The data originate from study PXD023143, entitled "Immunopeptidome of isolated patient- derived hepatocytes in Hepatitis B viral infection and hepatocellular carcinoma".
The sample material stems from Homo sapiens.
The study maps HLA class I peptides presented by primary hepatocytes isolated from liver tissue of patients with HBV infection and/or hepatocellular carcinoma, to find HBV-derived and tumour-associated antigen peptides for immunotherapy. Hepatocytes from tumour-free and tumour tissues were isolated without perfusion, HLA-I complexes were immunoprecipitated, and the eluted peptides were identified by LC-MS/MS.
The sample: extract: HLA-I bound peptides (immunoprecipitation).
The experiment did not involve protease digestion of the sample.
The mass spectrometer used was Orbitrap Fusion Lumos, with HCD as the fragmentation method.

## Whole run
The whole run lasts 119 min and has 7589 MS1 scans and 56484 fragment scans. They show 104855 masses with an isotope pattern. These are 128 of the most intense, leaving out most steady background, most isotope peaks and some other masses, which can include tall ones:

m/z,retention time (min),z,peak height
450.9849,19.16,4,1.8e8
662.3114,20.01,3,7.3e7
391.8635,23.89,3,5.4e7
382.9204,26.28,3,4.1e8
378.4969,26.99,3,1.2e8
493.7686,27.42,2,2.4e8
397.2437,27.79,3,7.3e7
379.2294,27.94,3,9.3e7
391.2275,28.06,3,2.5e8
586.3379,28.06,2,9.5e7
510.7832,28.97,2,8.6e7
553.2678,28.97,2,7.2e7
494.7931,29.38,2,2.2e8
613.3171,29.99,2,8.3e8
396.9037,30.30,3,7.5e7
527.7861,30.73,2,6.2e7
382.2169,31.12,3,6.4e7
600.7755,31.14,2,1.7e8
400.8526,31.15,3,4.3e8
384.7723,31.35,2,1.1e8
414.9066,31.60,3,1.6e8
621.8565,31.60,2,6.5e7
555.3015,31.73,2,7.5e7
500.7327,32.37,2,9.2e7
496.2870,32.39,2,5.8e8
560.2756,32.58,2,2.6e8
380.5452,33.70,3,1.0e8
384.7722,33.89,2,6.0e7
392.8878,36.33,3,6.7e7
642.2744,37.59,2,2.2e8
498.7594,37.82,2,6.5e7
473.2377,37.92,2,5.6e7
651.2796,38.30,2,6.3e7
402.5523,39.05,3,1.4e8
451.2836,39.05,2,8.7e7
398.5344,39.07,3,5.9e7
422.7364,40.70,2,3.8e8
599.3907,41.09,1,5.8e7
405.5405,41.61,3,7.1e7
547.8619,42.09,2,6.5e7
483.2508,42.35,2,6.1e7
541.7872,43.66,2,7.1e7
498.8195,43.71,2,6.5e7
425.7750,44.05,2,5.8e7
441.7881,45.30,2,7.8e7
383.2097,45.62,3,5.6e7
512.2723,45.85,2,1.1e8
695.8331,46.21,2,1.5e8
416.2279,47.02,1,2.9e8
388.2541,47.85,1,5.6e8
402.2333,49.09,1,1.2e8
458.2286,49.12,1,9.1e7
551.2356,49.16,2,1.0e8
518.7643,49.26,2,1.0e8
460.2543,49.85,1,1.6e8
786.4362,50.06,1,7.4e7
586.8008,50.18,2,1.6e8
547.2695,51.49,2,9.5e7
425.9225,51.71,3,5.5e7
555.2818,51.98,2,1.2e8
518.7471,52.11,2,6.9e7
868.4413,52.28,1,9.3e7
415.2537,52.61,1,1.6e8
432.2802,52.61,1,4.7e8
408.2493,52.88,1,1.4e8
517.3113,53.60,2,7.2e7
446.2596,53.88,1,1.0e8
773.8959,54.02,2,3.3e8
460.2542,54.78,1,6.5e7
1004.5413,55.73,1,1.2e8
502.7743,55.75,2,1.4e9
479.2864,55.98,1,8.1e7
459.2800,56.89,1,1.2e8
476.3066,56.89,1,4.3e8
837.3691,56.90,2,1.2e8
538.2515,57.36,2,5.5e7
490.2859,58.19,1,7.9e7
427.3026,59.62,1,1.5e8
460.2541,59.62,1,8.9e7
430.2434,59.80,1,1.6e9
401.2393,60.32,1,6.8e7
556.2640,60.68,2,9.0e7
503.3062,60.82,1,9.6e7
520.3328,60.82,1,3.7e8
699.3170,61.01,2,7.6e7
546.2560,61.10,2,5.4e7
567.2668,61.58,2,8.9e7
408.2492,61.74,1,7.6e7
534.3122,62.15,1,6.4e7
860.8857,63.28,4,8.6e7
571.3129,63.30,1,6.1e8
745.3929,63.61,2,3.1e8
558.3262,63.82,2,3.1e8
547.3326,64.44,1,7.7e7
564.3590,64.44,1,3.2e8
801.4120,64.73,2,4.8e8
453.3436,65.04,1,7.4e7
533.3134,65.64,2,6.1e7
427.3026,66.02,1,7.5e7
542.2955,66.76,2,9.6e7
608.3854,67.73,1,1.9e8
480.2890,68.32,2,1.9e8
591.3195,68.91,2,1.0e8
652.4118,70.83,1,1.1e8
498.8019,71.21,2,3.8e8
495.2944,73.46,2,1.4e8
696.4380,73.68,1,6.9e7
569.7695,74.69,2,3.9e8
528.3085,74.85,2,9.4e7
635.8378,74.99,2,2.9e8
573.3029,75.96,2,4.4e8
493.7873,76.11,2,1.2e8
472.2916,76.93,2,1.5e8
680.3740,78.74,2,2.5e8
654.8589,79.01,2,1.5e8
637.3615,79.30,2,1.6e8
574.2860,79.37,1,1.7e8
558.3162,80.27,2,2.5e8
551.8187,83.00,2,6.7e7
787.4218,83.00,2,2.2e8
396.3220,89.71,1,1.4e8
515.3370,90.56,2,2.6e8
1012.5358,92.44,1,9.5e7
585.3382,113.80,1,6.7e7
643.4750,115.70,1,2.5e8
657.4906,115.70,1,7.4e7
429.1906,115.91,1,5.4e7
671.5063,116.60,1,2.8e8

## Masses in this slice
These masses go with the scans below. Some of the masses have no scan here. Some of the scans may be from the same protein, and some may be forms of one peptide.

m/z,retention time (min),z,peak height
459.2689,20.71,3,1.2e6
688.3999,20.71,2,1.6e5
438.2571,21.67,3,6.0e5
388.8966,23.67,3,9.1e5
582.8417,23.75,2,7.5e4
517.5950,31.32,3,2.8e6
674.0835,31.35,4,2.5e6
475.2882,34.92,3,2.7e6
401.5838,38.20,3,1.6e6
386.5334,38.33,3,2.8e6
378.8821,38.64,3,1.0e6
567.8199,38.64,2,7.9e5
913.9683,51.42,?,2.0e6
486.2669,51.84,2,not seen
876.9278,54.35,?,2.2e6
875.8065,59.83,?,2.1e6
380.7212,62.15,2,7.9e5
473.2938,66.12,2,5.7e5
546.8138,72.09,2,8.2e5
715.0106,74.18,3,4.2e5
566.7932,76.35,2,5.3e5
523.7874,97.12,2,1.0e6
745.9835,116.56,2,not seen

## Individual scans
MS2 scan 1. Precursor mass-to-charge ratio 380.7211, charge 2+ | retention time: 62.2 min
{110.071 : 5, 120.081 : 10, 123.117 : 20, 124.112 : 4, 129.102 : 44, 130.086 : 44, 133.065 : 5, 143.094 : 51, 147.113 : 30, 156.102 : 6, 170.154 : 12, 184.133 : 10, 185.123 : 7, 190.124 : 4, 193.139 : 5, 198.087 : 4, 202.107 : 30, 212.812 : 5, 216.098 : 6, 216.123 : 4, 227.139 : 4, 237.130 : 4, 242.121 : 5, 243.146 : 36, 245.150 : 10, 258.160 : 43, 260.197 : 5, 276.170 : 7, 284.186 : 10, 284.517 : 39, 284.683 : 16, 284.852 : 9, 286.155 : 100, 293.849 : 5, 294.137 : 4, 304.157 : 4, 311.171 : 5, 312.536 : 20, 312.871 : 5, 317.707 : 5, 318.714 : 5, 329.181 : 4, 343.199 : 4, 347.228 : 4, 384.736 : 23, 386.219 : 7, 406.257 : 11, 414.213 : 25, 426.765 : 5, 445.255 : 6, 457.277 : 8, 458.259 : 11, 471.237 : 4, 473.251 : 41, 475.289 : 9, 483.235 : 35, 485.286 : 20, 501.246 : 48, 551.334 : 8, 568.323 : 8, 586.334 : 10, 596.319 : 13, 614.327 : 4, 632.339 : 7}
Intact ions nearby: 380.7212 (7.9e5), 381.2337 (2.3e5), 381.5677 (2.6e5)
Interpreted peaks: no assignments
Ranked matches: unassigned

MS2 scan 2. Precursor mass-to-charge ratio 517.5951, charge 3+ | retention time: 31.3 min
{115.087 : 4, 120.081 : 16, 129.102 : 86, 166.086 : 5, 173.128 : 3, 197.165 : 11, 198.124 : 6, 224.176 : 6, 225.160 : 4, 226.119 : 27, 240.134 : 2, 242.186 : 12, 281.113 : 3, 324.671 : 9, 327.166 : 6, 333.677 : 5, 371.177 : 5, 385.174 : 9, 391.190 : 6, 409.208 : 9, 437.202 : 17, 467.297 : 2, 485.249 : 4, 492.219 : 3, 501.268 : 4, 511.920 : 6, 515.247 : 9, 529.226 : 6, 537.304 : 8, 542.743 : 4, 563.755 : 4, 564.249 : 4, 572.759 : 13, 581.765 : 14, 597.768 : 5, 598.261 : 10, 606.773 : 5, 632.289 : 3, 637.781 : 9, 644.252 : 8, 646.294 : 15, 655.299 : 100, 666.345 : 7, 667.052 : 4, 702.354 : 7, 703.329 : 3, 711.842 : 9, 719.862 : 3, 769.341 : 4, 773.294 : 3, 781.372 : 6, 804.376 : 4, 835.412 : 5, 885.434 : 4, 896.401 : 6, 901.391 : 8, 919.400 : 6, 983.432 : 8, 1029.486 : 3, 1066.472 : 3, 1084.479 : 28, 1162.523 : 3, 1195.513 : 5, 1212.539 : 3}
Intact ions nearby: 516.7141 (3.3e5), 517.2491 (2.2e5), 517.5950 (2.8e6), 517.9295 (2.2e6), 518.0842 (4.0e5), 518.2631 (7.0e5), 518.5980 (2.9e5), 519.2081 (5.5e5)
Interpreted peaks:
imm F	120.08
y1	166.09
int PQ-CO	198.12
b2-H2O	224.18
b2-NH3	225.16
int PQ	226.12
b2	242.19
y2	281.11
y5-H2O++	324.67
int PQT	327.17
y5++	333.68
y6++	391.19
y3	409.21
y11+++	437.20
b4	467.30
y8++	492.22
int DEKK	501.27
precursor-NH3+++	511.92
int PQTSD	529.23
y4	537.30
y9++	542.74
y10-H2O++	597.77
y10-NH3++	598.26
y10++	606.77
int PQTSDD	644.25
y11-H2O++	646.29
y11++	655.30
y5	666.35
y12-NH3++	703.33
y12++	711.84
y6	781.37
b8	885.43
y7	896.40
y8	983.43
y9-H2O	1066.47
y9	1084.48
y10-NH3	1195.51
y10	1212.54
Ranked matches:
#1 KLPQTSDDEKKDF	99%

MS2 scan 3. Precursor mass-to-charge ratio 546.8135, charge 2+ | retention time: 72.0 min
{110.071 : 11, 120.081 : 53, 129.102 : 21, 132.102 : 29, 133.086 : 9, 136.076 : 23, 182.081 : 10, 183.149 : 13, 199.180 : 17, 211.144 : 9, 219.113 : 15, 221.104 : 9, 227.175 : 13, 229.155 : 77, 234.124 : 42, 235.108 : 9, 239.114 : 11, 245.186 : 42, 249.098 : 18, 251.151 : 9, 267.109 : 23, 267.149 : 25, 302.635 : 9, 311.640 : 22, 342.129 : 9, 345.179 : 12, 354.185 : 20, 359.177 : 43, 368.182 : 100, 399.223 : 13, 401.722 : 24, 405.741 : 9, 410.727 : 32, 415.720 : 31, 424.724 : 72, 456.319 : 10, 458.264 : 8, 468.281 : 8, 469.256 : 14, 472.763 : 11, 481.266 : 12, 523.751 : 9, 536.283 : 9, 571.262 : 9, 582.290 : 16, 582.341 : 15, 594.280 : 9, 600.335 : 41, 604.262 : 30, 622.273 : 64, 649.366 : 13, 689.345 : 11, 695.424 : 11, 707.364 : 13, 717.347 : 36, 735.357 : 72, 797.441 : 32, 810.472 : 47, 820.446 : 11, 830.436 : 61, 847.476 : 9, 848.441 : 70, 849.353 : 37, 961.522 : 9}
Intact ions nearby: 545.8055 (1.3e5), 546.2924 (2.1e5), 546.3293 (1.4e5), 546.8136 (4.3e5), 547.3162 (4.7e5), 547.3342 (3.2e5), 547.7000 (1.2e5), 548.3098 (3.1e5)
Interpreted peaks:
imm H	110.07
imm F	120.08
y1	132.10
int FA	219.11
y2-H2O	227.18
a2	239.11
y2	245.19
b2-H2O	249.10
int HL	251.15
b2	267.11
b5-H2O++	302.64
b5++	311.64
b6-H2O++	359.18
b6++	368.18
b7-H2O++	415.72
b7++	424.72
int FAHL	469.26
b8++	481.27
a5	594.28
b5-H2O	604.26
b5	622.27
a6	707.36
b6-H2O	717.35
b6	735.36
a7	820.45
b7-H2O	830.44
b7	848.44
b8	961.52
Ranked matches:
#1 EHFAHLLIL	99%

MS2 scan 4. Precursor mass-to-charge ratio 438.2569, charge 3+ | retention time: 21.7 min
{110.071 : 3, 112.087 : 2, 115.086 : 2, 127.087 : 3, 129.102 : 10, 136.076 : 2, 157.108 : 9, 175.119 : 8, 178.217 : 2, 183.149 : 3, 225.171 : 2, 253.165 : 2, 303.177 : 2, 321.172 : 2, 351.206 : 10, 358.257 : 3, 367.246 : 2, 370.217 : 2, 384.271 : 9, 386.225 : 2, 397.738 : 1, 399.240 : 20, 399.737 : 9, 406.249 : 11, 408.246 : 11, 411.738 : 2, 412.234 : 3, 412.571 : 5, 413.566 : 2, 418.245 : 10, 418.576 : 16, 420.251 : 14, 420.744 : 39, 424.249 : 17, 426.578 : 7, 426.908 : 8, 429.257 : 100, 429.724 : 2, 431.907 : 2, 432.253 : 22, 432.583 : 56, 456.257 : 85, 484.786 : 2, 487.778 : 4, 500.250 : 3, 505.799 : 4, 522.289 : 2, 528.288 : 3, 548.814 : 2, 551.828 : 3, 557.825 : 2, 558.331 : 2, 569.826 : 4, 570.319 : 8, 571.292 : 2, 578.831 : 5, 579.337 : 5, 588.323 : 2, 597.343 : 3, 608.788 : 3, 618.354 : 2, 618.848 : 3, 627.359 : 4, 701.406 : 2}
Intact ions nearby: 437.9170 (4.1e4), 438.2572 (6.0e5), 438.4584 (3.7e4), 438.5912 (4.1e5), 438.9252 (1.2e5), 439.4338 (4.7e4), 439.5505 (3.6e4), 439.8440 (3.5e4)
Interpreted peaks:
imm R-NH3	112.09
b2-NH3++	127.09
y1-H2O	157.11
y1	175.12
b2-NH3	253.17
y2	303.18
y9+++	386.23
y6-H2O++	420.25
y6-NH3++	420.74
y6++	429.26
precursor-H2O+++	432.25
precursor-NH3+++	432.58
b4	456.26
b8++	505.80
y8++	522.29
b9++	569.83
y4-NH3	571.29
y9++	578.83
y9++ isotope	579.34
y4	588.32
Ranked matches:
#1 RIADLRERQR	99%

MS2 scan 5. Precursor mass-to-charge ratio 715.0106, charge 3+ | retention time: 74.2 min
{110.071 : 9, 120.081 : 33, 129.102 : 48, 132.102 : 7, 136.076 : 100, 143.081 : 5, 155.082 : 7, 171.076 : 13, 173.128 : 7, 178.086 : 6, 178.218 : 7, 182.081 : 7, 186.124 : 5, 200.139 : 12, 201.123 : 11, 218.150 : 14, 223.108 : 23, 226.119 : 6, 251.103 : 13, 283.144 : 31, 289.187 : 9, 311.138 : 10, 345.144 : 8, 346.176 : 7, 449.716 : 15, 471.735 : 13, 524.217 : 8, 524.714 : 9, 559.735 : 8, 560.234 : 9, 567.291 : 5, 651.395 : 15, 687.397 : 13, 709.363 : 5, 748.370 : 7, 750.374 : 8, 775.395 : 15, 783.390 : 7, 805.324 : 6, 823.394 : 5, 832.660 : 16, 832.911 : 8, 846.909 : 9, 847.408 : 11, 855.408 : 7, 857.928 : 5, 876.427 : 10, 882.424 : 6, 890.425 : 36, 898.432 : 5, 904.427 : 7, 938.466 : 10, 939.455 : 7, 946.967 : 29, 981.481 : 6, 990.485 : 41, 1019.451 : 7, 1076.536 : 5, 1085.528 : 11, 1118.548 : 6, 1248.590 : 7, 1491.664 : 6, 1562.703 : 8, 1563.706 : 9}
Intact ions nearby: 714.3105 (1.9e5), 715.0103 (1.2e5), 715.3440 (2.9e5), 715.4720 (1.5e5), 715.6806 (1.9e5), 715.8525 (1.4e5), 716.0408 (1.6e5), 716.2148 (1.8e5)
Interpreted peaks:
imm F	120.08
imm Y	136.08
y2-H2O	200.14
y2-NH3	201.12
y2	218.15
a2	223.11
b2	251.10
y3	289.19
b3-H2O	346.18
y14++	846.91
y14++ isotope	847.41
y15++	890.43
y8	904.43
y16++	946.97
y17-H2O++	981.48
y17++	990.49
y9	1019.45
Ranked matches:
#1 YSISQERFLDELEDEAKA	99%

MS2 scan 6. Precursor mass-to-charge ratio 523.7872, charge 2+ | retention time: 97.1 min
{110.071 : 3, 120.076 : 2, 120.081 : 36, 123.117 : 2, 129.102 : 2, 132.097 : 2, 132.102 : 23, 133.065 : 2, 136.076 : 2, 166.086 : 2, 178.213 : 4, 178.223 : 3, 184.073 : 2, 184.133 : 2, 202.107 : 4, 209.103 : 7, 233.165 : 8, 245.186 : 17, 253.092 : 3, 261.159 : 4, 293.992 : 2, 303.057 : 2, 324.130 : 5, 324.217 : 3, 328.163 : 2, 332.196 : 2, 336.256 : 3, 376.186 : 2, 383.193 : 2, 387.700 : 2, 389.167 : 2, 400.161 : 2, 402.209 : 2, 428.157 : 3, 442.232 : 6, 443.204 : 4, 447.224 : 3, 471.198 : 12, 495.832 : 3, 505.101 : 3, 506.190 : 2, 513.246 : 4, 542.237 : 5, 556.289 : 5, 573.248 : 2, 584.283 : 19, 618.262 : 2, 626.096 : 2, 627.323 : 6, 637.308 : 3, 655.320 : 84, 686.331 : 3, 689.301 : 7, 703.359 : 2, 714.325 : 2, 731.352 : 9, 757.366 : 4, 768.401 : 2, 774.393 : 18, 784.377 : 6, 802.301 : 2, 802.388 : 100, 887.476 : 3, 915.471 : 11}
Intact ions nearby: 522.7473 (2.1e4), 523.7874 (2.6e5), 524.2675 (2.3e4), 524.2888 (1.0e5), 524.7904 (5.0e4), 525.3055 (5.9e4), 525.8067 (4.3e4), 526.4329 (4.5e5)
Interpreted peaks:
imm H	110.07
imm F	120.08
y1	132.10
b2	209.10
int FL-CO	233.17
y2	245.19
int HD	253.09
int FL	261.16
b3	324.13
b6++	328.16
int FLA	332.20
int DFL	376.19
int HDF	400.16
a4	443.20
int DFLA	447.22
b4	471.20
int HDFL	513.25
a5	556.29
b5	584.28
a6	627.32
b6-H2O	637.31
b6	655.32
a7	774.39
b7-H2O	784.38
b7	802.39
a8	887.48
b8	915.47
Ranked matches:
#1 AHDFLAFIL	99%

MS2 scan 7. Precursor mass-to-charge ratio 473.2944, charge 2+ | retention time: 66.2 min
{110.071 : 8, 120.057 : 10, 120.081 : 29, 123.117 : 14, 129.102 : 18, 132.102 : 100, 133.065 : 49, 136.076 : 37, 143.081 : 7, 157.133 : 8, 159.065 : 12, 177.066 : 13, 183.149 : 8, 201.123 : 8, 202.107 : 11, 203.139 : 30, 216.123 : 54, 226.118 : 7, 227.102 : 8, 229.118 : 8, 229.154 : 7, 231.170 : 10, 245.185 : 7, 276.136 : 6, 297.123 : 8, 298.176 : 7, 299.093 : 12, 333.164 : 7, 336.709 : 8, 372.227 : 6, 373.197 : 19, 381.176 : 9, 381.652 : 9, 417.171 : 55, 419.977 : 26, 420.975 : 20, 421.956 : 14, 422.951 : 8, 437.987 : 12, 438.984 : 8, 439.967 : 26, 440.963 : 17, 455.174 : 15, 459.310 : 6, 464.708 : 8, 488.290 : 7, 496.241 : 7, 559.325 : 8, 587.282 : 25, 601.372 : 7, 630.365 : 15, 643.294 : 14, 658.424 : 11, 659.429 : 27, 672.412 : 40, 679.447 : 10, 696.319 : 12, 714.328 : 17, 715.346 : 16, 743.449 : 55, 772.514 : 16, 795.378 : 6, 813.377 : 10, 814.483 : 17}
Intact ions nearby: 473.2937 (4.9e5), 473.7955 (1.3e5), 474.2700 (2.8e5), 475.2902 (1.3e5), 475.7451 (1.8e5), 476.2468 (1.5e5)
Interpreted peaks:
y1	132.10
y2	203.14
b2	276.14
b6++	336.71
b7++	372.23
b4	488.29
b5	601.37
b6	672.41
b7-CH4SO	679.45
b7	743.45
b8	814.48
Ranked matches:
#1 M(ox)KVLLAAAL	90%

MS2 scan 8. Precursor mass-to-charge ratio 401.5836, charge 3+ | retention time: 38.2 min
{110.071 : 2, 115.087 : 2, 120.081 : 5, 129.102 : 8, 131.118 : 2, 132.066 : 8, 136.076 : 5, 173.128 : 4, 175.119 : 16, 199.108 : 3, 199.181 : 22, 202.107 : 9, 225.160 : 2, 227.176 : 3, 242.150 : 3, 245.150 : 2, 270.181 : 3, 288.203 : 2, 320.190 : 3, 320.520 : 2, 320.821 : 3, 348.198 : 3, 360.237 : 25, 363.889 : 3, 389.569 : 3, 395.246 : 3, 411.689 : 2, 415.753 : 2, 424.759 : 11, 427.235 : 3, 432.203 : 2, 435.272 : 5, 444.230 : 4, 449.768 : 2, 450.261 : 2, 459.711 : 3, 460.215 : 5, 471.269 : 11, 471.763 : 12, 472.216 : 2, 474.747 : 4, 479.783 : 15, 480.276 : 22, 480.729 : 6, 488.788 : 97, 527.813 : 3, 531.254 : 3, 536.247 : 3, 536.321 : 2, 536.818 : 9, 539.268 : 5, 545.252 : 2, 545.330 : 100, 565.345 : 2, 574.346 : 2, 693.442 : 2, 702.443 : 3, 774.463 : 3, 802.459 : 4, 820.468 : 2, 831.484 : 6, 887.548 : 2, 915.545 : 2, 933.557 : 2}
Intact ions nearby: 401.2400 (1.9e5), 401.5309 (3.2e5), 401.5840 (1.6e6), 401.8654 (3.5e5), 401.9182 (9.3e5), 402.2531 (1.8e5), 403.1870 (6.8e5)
Interpreted peaks:
imm F	120.08
y1	175.12
a2	199.18
b2	227.18
int LQ	242.15
y2	288.20
y5++	360.24
y8+++	363.89
y6-H2O++	415.75
y6++	424.76
y3	435.27
y7-H2O++	479.78
y7-NH3++	480.28
y7++	488.79
y8-H2O++	536.32
y8-NH3++	536.82
y8++	545.33
y4-NH3	574.35
y5-NH3	702.44
y6-NH3	831.48
a7	887.55
b7	915.55
Ranked matches:
#1 LLQEKRFLR	99%

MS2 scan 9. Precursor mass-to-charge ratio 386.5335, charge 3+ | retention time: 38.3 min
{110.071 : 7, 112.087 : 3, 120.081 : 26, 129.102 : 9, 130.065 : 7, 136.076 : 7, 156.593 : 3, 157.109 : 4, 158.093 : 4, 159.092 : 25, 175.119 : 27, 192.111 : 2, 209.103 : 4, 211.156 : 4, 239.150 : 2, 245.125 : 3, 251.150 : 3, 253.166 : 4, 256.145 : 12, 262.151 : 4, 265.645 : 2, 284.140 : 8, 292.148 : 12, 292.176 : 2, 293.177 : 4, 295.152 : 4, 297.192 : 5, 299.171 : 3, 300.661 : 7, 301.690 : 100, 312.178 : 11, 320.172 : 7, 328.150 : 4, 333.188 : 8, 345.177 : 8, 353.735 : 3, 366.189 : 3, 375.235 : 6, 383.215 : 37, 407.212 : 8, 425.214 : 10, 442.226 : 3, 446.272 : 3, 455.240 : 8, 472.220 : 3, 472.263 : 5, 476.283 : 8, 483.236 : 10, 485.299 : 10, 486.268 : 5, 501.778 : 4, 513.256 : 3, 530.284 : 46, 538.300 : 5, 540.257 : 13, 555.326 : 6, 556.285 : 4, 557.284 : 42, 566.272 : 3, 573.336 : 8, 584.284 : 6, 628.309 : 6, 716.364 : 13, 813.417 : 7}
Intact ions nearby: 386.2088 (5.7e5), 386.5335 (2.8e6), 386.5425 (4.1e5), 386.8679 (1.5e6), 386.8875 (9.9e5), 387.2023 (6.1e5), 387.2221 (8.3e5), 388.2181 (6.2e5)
Interpreted peaks:
imm H	110.07
imm R-NH3	112.09
imm F	120.08
y2++	156.59
y1-H2O	157.11
y1-NH3	158.09
imm W	159.09
y1	175.12
y3++	192.11
int AH	209.10
int PW-CO	256.15
y4++	265.65
int PW	284.14
y2-NH3	295.15
y2	312.18
b3-NH3	328.15
b3	345.18
y3-NH3	366.19
y3	383.22
y6++	407.21
b4	442.23
b8-H2O++	483.24
y4-NH3	513.26
y4	530.28
b5	628.31
y5	716.36
y6	813.42
Ranked matches:
#1 KTDPWFAHR	99%

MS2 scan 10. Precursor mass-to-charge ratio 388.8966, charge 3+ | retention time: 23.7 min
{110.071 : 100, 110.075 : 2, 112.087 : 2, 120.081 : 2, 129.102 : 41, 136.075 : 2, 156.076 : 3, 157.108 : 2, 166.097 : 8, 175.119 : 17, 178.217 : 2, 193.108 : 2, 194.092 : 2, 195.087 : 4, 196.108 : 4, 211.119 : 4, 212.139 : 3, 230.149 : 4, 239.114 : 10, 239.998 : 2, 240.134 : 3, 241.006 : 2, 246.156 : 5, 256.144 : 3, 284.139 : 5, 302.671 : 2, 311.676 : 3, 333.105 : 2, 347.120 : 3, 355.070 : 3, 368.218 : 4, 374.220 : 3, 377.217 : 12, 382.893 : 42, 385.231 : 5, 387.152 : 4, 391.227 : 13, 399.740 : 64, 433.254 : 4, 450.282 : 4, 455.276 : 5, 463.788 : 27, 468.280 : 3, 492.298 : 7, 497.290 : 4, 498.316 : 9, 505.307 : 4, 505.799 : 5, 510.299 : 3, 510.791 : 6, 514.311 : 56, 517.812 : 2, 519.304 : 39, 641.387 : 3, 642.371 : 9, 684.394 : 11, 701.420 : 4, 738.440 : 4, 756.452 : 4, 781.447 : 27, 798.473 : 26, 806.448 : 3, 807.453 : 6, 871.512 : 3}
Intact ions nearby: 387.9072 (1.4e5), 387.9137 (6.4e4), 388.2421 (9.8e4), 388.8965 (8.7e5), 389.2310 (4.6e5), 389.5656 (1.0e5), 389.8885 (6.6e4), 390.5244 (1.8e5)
Interpreted peaks:
imm H	110.07
imm R-NH3	112.09
y1-H2O	157.11
y1	175.12
a2	211.12
int TK-H2O	212.14
int TK	230.15
b2	239.11
y2	246.16
int PW-CO	256.14
int PW	284.14
precursor-H2O+++	382.89
y3-NH3	385.23
y6-NH3++	391.23
y6++	399.74
y7-NH3++	455.28
y7++	463.79
y4-NH3	498.32
y8-H2O++	505.31
y8-NH3++	505.80
y8++	514.31
y5-NH3	684.39
y5	701.42
y6-NH3	781.45
y6	798.47
Ranked matches:
#1 HTKPWIRAR	99%

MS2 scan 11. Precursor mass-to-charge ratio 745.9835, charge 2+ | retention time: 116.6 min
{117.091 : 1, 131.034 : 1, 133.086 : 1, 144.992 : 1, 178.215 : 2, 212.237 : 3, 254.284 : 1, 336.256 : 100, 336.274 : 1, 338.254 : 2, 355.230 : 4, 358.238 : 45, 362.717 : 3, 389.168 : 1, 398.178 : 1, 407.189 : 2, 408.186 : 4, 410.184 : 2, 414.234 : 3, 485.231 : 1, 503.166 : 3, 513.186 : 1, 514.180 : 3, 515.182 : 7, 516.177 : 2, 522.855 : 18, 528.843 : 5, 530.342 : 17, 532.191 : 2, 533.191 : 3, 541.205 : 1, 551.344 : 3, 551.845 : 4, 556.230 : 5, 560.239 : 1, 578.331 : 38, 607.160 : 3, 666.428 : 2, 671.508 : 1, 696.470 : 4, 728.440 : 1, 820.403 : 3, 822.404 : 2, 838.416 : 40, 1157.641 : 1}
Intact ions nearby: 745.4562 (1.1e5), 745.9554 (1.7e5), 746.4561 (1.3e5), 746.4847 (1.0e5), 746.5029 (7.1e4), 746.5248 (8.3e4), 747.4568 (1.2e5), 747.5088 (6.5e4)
Interpreted peaks: no assignments
Ranked matches: not identified

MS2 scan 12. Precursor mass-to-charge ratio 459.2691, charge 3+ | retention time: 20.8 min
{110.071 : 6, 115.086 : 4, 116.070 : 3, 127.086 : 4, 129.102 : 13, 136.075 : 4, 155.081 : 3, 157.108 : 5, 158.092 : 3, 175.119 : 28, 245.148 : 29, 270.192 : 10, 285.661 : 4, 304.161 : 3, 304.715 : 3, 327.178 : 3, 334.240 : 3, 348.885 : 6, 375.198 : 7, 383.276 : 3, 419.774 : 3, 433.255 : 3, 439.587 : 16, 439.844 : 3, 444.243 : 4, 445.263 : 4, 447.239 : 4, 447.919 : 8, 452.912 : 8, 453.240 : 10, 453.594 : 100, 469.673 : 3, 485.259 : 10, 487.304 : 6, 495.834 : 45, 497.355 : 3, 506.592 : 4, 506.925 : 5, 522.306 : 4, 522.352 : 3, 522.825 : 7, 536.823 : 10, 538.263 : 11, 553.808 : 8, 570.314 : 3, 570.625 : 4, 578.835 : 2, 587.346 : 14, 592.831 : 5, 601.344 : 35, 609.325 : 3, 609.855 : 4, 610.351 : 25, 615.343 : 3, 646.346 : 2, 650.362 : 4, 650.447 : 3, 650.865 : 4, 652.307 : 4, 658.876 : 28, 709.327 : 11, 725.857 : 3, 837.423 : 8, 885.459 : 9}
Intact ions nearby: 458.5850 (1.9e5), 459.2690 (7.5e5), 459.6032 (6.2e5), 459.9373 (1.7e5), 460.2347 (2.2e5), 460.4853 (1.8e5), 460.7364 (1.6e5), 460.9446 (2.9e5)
Interpreted peaks:
b2-NH3++	127.09
imm Y	136.08
y1-H2O	157.11
y1-NH3	158.09
y1	175.12
b2	270.19
y2	304.16
b5++	334.24
y3	375.20
b3	383.28
b7++	419.77
precursor-NH3+++	453.59
b4-NH3	522.35
b9++	536.82
y4	538.26
y9++	553.81
b10-NH3++	592.83
b10++	601.34
y10++	610.35
b5-NH3	650.45
y5	652.31
y6	709.33
y7	837.42
Ranked matches:
#1 RLLRKGNYAER	99%

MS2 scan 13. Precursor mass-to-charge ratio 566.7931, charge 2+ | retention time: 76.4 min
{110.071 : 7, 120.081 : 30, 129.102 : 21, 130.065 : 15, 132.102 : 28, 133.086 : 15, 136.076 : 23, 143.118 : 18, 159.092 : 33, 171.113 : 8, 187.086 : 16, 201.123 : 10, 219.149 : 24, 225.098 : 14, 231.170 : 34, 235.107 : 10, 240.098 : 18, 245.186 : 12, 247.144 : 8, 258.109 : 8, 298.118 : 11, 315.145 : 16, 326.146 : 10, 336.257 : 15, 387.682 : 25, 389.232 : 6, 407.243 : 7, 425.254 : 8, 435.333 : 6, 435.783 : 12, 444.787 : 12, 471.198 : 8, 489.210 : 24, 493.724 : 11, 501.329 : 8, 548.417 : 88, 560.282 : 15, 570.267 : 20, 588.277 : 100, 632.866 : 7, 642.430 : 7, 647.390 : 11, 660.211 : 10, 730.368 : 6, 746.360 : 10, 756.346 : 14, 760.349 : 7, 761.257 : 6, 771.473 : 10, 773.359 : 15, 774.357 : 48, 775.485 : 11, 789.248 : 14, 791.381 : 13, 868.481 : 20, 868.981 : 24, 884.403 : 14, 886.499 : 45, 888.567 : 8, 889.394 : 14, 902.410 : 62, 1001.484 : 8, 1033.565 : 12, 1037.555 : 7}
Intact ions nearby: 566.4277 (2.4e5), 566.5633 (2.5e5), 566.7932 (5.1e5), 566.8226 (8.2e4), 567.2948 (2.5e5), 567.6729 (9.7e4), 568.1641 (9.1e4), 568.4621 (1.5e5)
Interpreted peaks:
imm H	110.07
y1	132.10
imm Y	136.08
imm W	159.09
b2	225.10
y2	231.17
int WQ	315.15
b3	326.15
b6++	387.68
b4-H2O	471.20
b4	489.21
a5	560.28
b5-H2O	570.27
b5	588.28
a6	746.36
b6-H2O	756.35
b6	774.36
b7-H2O	884.40
b7	902.41
b8	1001.48
Ranked matches:
#1 SHTYVWQVL	99%

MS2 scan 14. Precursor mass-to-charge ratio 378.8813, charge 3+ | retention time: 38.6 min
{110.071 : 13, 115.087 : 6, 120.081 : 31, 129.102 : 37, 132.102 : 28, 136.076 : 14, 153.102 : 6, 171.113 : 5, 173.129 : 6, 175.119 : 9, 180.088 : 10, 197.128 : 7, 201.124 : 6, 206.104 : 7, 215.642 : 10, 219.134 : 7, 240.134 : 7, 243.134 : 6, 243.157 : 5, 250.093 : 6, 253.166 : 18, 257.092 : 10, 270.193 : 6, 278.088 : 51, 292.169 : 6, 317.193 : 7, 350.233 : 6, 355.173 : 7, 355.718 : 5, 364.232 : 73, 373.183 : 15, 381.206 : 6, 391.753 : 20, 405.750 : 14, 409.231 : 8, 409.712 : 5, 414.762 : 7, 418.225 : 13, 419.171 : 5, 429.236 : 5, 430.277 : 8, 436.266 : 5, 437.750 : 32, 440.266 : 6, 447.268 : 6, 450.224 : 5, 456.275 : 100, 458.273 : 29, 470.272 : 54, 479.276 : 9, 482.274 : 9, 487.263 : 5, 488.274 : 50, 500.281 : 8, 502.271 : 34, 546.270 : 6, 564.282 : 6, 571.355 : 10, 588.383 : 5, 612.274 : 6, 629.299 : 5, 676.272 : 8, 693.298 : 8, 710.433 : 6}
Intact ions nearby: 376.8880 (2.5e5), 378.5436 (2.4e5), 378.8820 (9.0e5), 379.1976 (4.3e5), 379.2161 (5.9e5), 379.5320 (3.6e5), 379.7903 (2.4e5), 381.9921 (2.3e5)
Interpreted peaks:
y1	132.10
y2-H2O	243.13
b2-NH3	253.17
b2	270.19
b6-NH3++	355.72
b6++	364.23
b7-NH3++	429.24
a4	430.28
b7++	437.75
b4-H2O	440.27
b4	458.27
y4-CH4SO	500.28
b8++	502.27
y4-H2O	546.27
y4	564.28
b5	571.36
b6-NH3	710.43
Ranked matches:
#1 IRSTLRM(ox)EL	99%

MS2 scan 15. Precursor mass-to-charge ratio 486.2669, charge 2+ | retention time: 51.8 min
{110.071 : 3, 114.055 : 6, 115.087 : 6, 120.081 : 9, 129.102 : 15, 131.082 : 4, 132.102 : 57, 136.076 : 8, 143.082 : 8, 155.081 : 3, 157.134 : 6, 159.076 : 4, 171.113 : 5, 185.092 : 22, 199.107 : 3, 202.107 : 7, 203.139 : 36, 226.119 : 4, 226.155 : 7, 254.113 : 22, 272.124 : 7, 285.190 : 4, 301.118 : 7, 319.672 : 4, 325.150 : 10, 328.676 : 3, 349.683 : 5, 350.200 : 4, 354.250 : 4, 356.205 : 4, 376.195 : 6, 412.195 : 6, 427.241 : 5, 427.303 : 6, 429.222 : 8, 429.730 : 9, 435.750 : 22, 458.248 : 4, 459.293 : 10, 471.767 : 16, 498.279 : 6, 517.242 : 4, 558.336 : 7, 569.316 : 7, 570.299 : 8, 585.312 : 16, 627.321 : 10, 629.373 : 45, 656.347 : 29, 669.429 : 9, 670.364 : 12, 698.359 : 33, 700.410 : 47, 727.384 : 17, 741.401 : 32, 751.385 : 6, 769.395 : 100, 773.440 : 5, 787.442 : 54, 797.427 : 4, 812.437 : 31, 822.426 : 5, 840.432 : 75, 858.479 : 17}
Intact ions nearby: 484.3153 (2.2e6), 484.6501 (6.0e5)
Interpreted peaks:
b1	114.06
int AA-CO	115.09
int AS-CO	131.08
y1	132.10
int AA	143.08
int AS	159.08
b2	185.09
y2	203.14
b3-H2O	254.11
b3	272.12
b4-H2O	325.15
b8++	349.68
int AARG	356.21
b9-H2O++	376.20
y6	558.34
b6	570.30
b7	627.32
y7	629.37
a8	670.36
b8	698.36
y8	700.41
a9	741.40
b9-H2O	751.39
b9	769.40
y9	787.44
a10	812.44
b10-H2O	822.43
b10	840.43
y10	858.48
Ranked matches:
#1 (ac)-AASAARGAAAL	99%

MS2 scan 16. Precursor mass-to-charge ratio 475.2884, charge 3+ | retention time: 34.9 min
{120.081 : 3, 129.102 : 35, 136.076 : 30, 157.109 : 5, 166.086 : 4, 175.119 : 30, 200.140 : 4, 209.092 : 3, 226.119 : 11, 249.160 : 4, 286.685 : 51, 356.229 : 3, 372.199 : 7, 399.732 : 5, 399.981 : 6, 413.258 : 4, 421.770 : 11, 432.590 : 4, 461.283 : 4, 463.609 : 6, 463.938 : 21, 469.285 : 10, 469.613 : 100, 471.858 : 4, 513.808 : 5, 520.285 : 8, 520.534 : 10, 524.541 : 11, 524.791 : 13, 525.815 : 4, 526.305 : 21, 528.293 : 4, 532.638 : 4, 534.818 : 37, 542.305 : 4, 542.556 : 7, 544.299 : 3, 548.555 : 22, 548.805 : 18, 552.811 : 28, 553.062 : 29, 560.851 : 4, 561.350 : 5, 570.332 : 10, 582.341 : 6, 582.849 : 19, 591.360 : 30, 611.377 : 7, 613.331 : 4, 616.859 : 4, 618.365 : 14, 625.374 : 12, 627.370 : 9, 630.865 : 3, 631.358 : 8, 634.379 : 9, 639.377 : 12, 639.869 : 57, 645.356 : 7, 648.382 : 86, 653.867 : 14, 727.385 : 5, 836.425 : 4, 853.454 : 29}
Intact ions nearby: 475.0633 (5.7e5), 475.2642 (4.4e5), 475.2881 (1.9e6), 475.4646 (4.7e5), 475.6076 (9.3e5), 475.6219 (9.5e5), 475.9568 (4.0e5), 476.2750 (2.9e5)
Interpreted peaks:
y1-H2O	157.11
y1	175.12
b2-NH3	226.12
b3	356.23
y6-NH3++	413.26
y6++	421.77
y10+++	432.59
precursor-H2O+++	469.29
precursor-NH3+++	469.61
y8-H2O++	525.82
y8-NH3++	526.31
y8++	534.82
b9++	560.85
b9++ isotope	561.35
y9-NH3++	582.85
y9++	591.36
b10-NH3++	616.86
b10++	625.37
y10-H2O++	639.38
y10-NH3++	639.87
y10++	648.38
Ranked matches:
#1 KNLPERLLRER	98%

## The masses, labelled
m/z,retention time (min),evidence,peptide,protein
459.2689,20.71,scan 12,RLLRKGNYAER,H2AC12 (or a close relative)
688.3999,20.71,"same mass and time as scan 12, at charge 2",RLLRKGNYAER,H2AC12 (or a close relative)
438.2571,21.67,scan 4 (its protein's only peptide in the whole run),RIADLRERQR,SPTBN2 (rests on one peptide)
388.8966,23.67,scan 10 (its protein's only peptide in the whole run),HTKPWIRAR,BHMT2 (rests on one peptide)
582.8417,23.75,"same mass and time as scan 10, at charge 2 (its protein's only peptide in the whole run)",HTKPWIRAR,BHMT2 (rests on one peptide)
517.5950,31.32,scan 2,KLPQTSDDEKKDF,SLIRP
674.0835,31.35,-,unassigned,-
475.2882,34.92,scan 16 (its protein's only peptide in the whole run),KNLPERLLRER,CLUH (rests on one peptide)
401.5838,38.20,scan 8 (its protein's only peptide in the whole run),LLQEKRFLR,ASCC2 (rests on one peptide)
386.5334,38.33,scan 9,KTDPWFAHR,F8
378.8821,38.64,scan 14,IRSTLRM(ox)EL,F8
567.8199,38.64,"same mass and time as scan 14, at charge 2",IRSTLRM(ox)EL,F8
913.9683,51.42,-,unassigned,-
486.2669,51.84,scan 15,(ac)-AASAARGAAAL,SLIRP
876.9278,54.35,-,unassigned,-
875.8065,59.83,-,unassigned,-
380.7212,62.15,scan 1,unassigned,-
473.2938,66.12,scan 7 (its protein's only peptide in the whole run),M(ox)KVLLAAAL,PPIB (rests on one peptide)
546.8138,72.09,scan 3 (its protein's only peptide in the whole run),EHFAHLLIL,ORM1 (rests on one peptide)
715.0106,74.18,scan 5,YSISQERFLDELEDEAKA,COA3
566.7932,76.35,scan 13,SHTYVWQVL,F8
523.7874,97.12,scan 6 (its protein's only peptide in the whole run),AHDFLAFIL,CCND3 (rests on one peptide)
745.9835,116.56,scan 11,unassigned,-

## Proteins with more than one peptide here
- Scans 2 and 15: 2 peptides of SRA stem-loop-interacting RNA-binding protein, mitochondrial (SLIRP, Q9GZT3). These scans cover residues 2-12 and 97-109 of its 109 residues.
- Scans 9, 13 and 14: 3 peptides of Coagulation factor VIII (F8, P00451). These scans cover residues 152-160, 787-795 and 2177-2185 of its 2351 residues.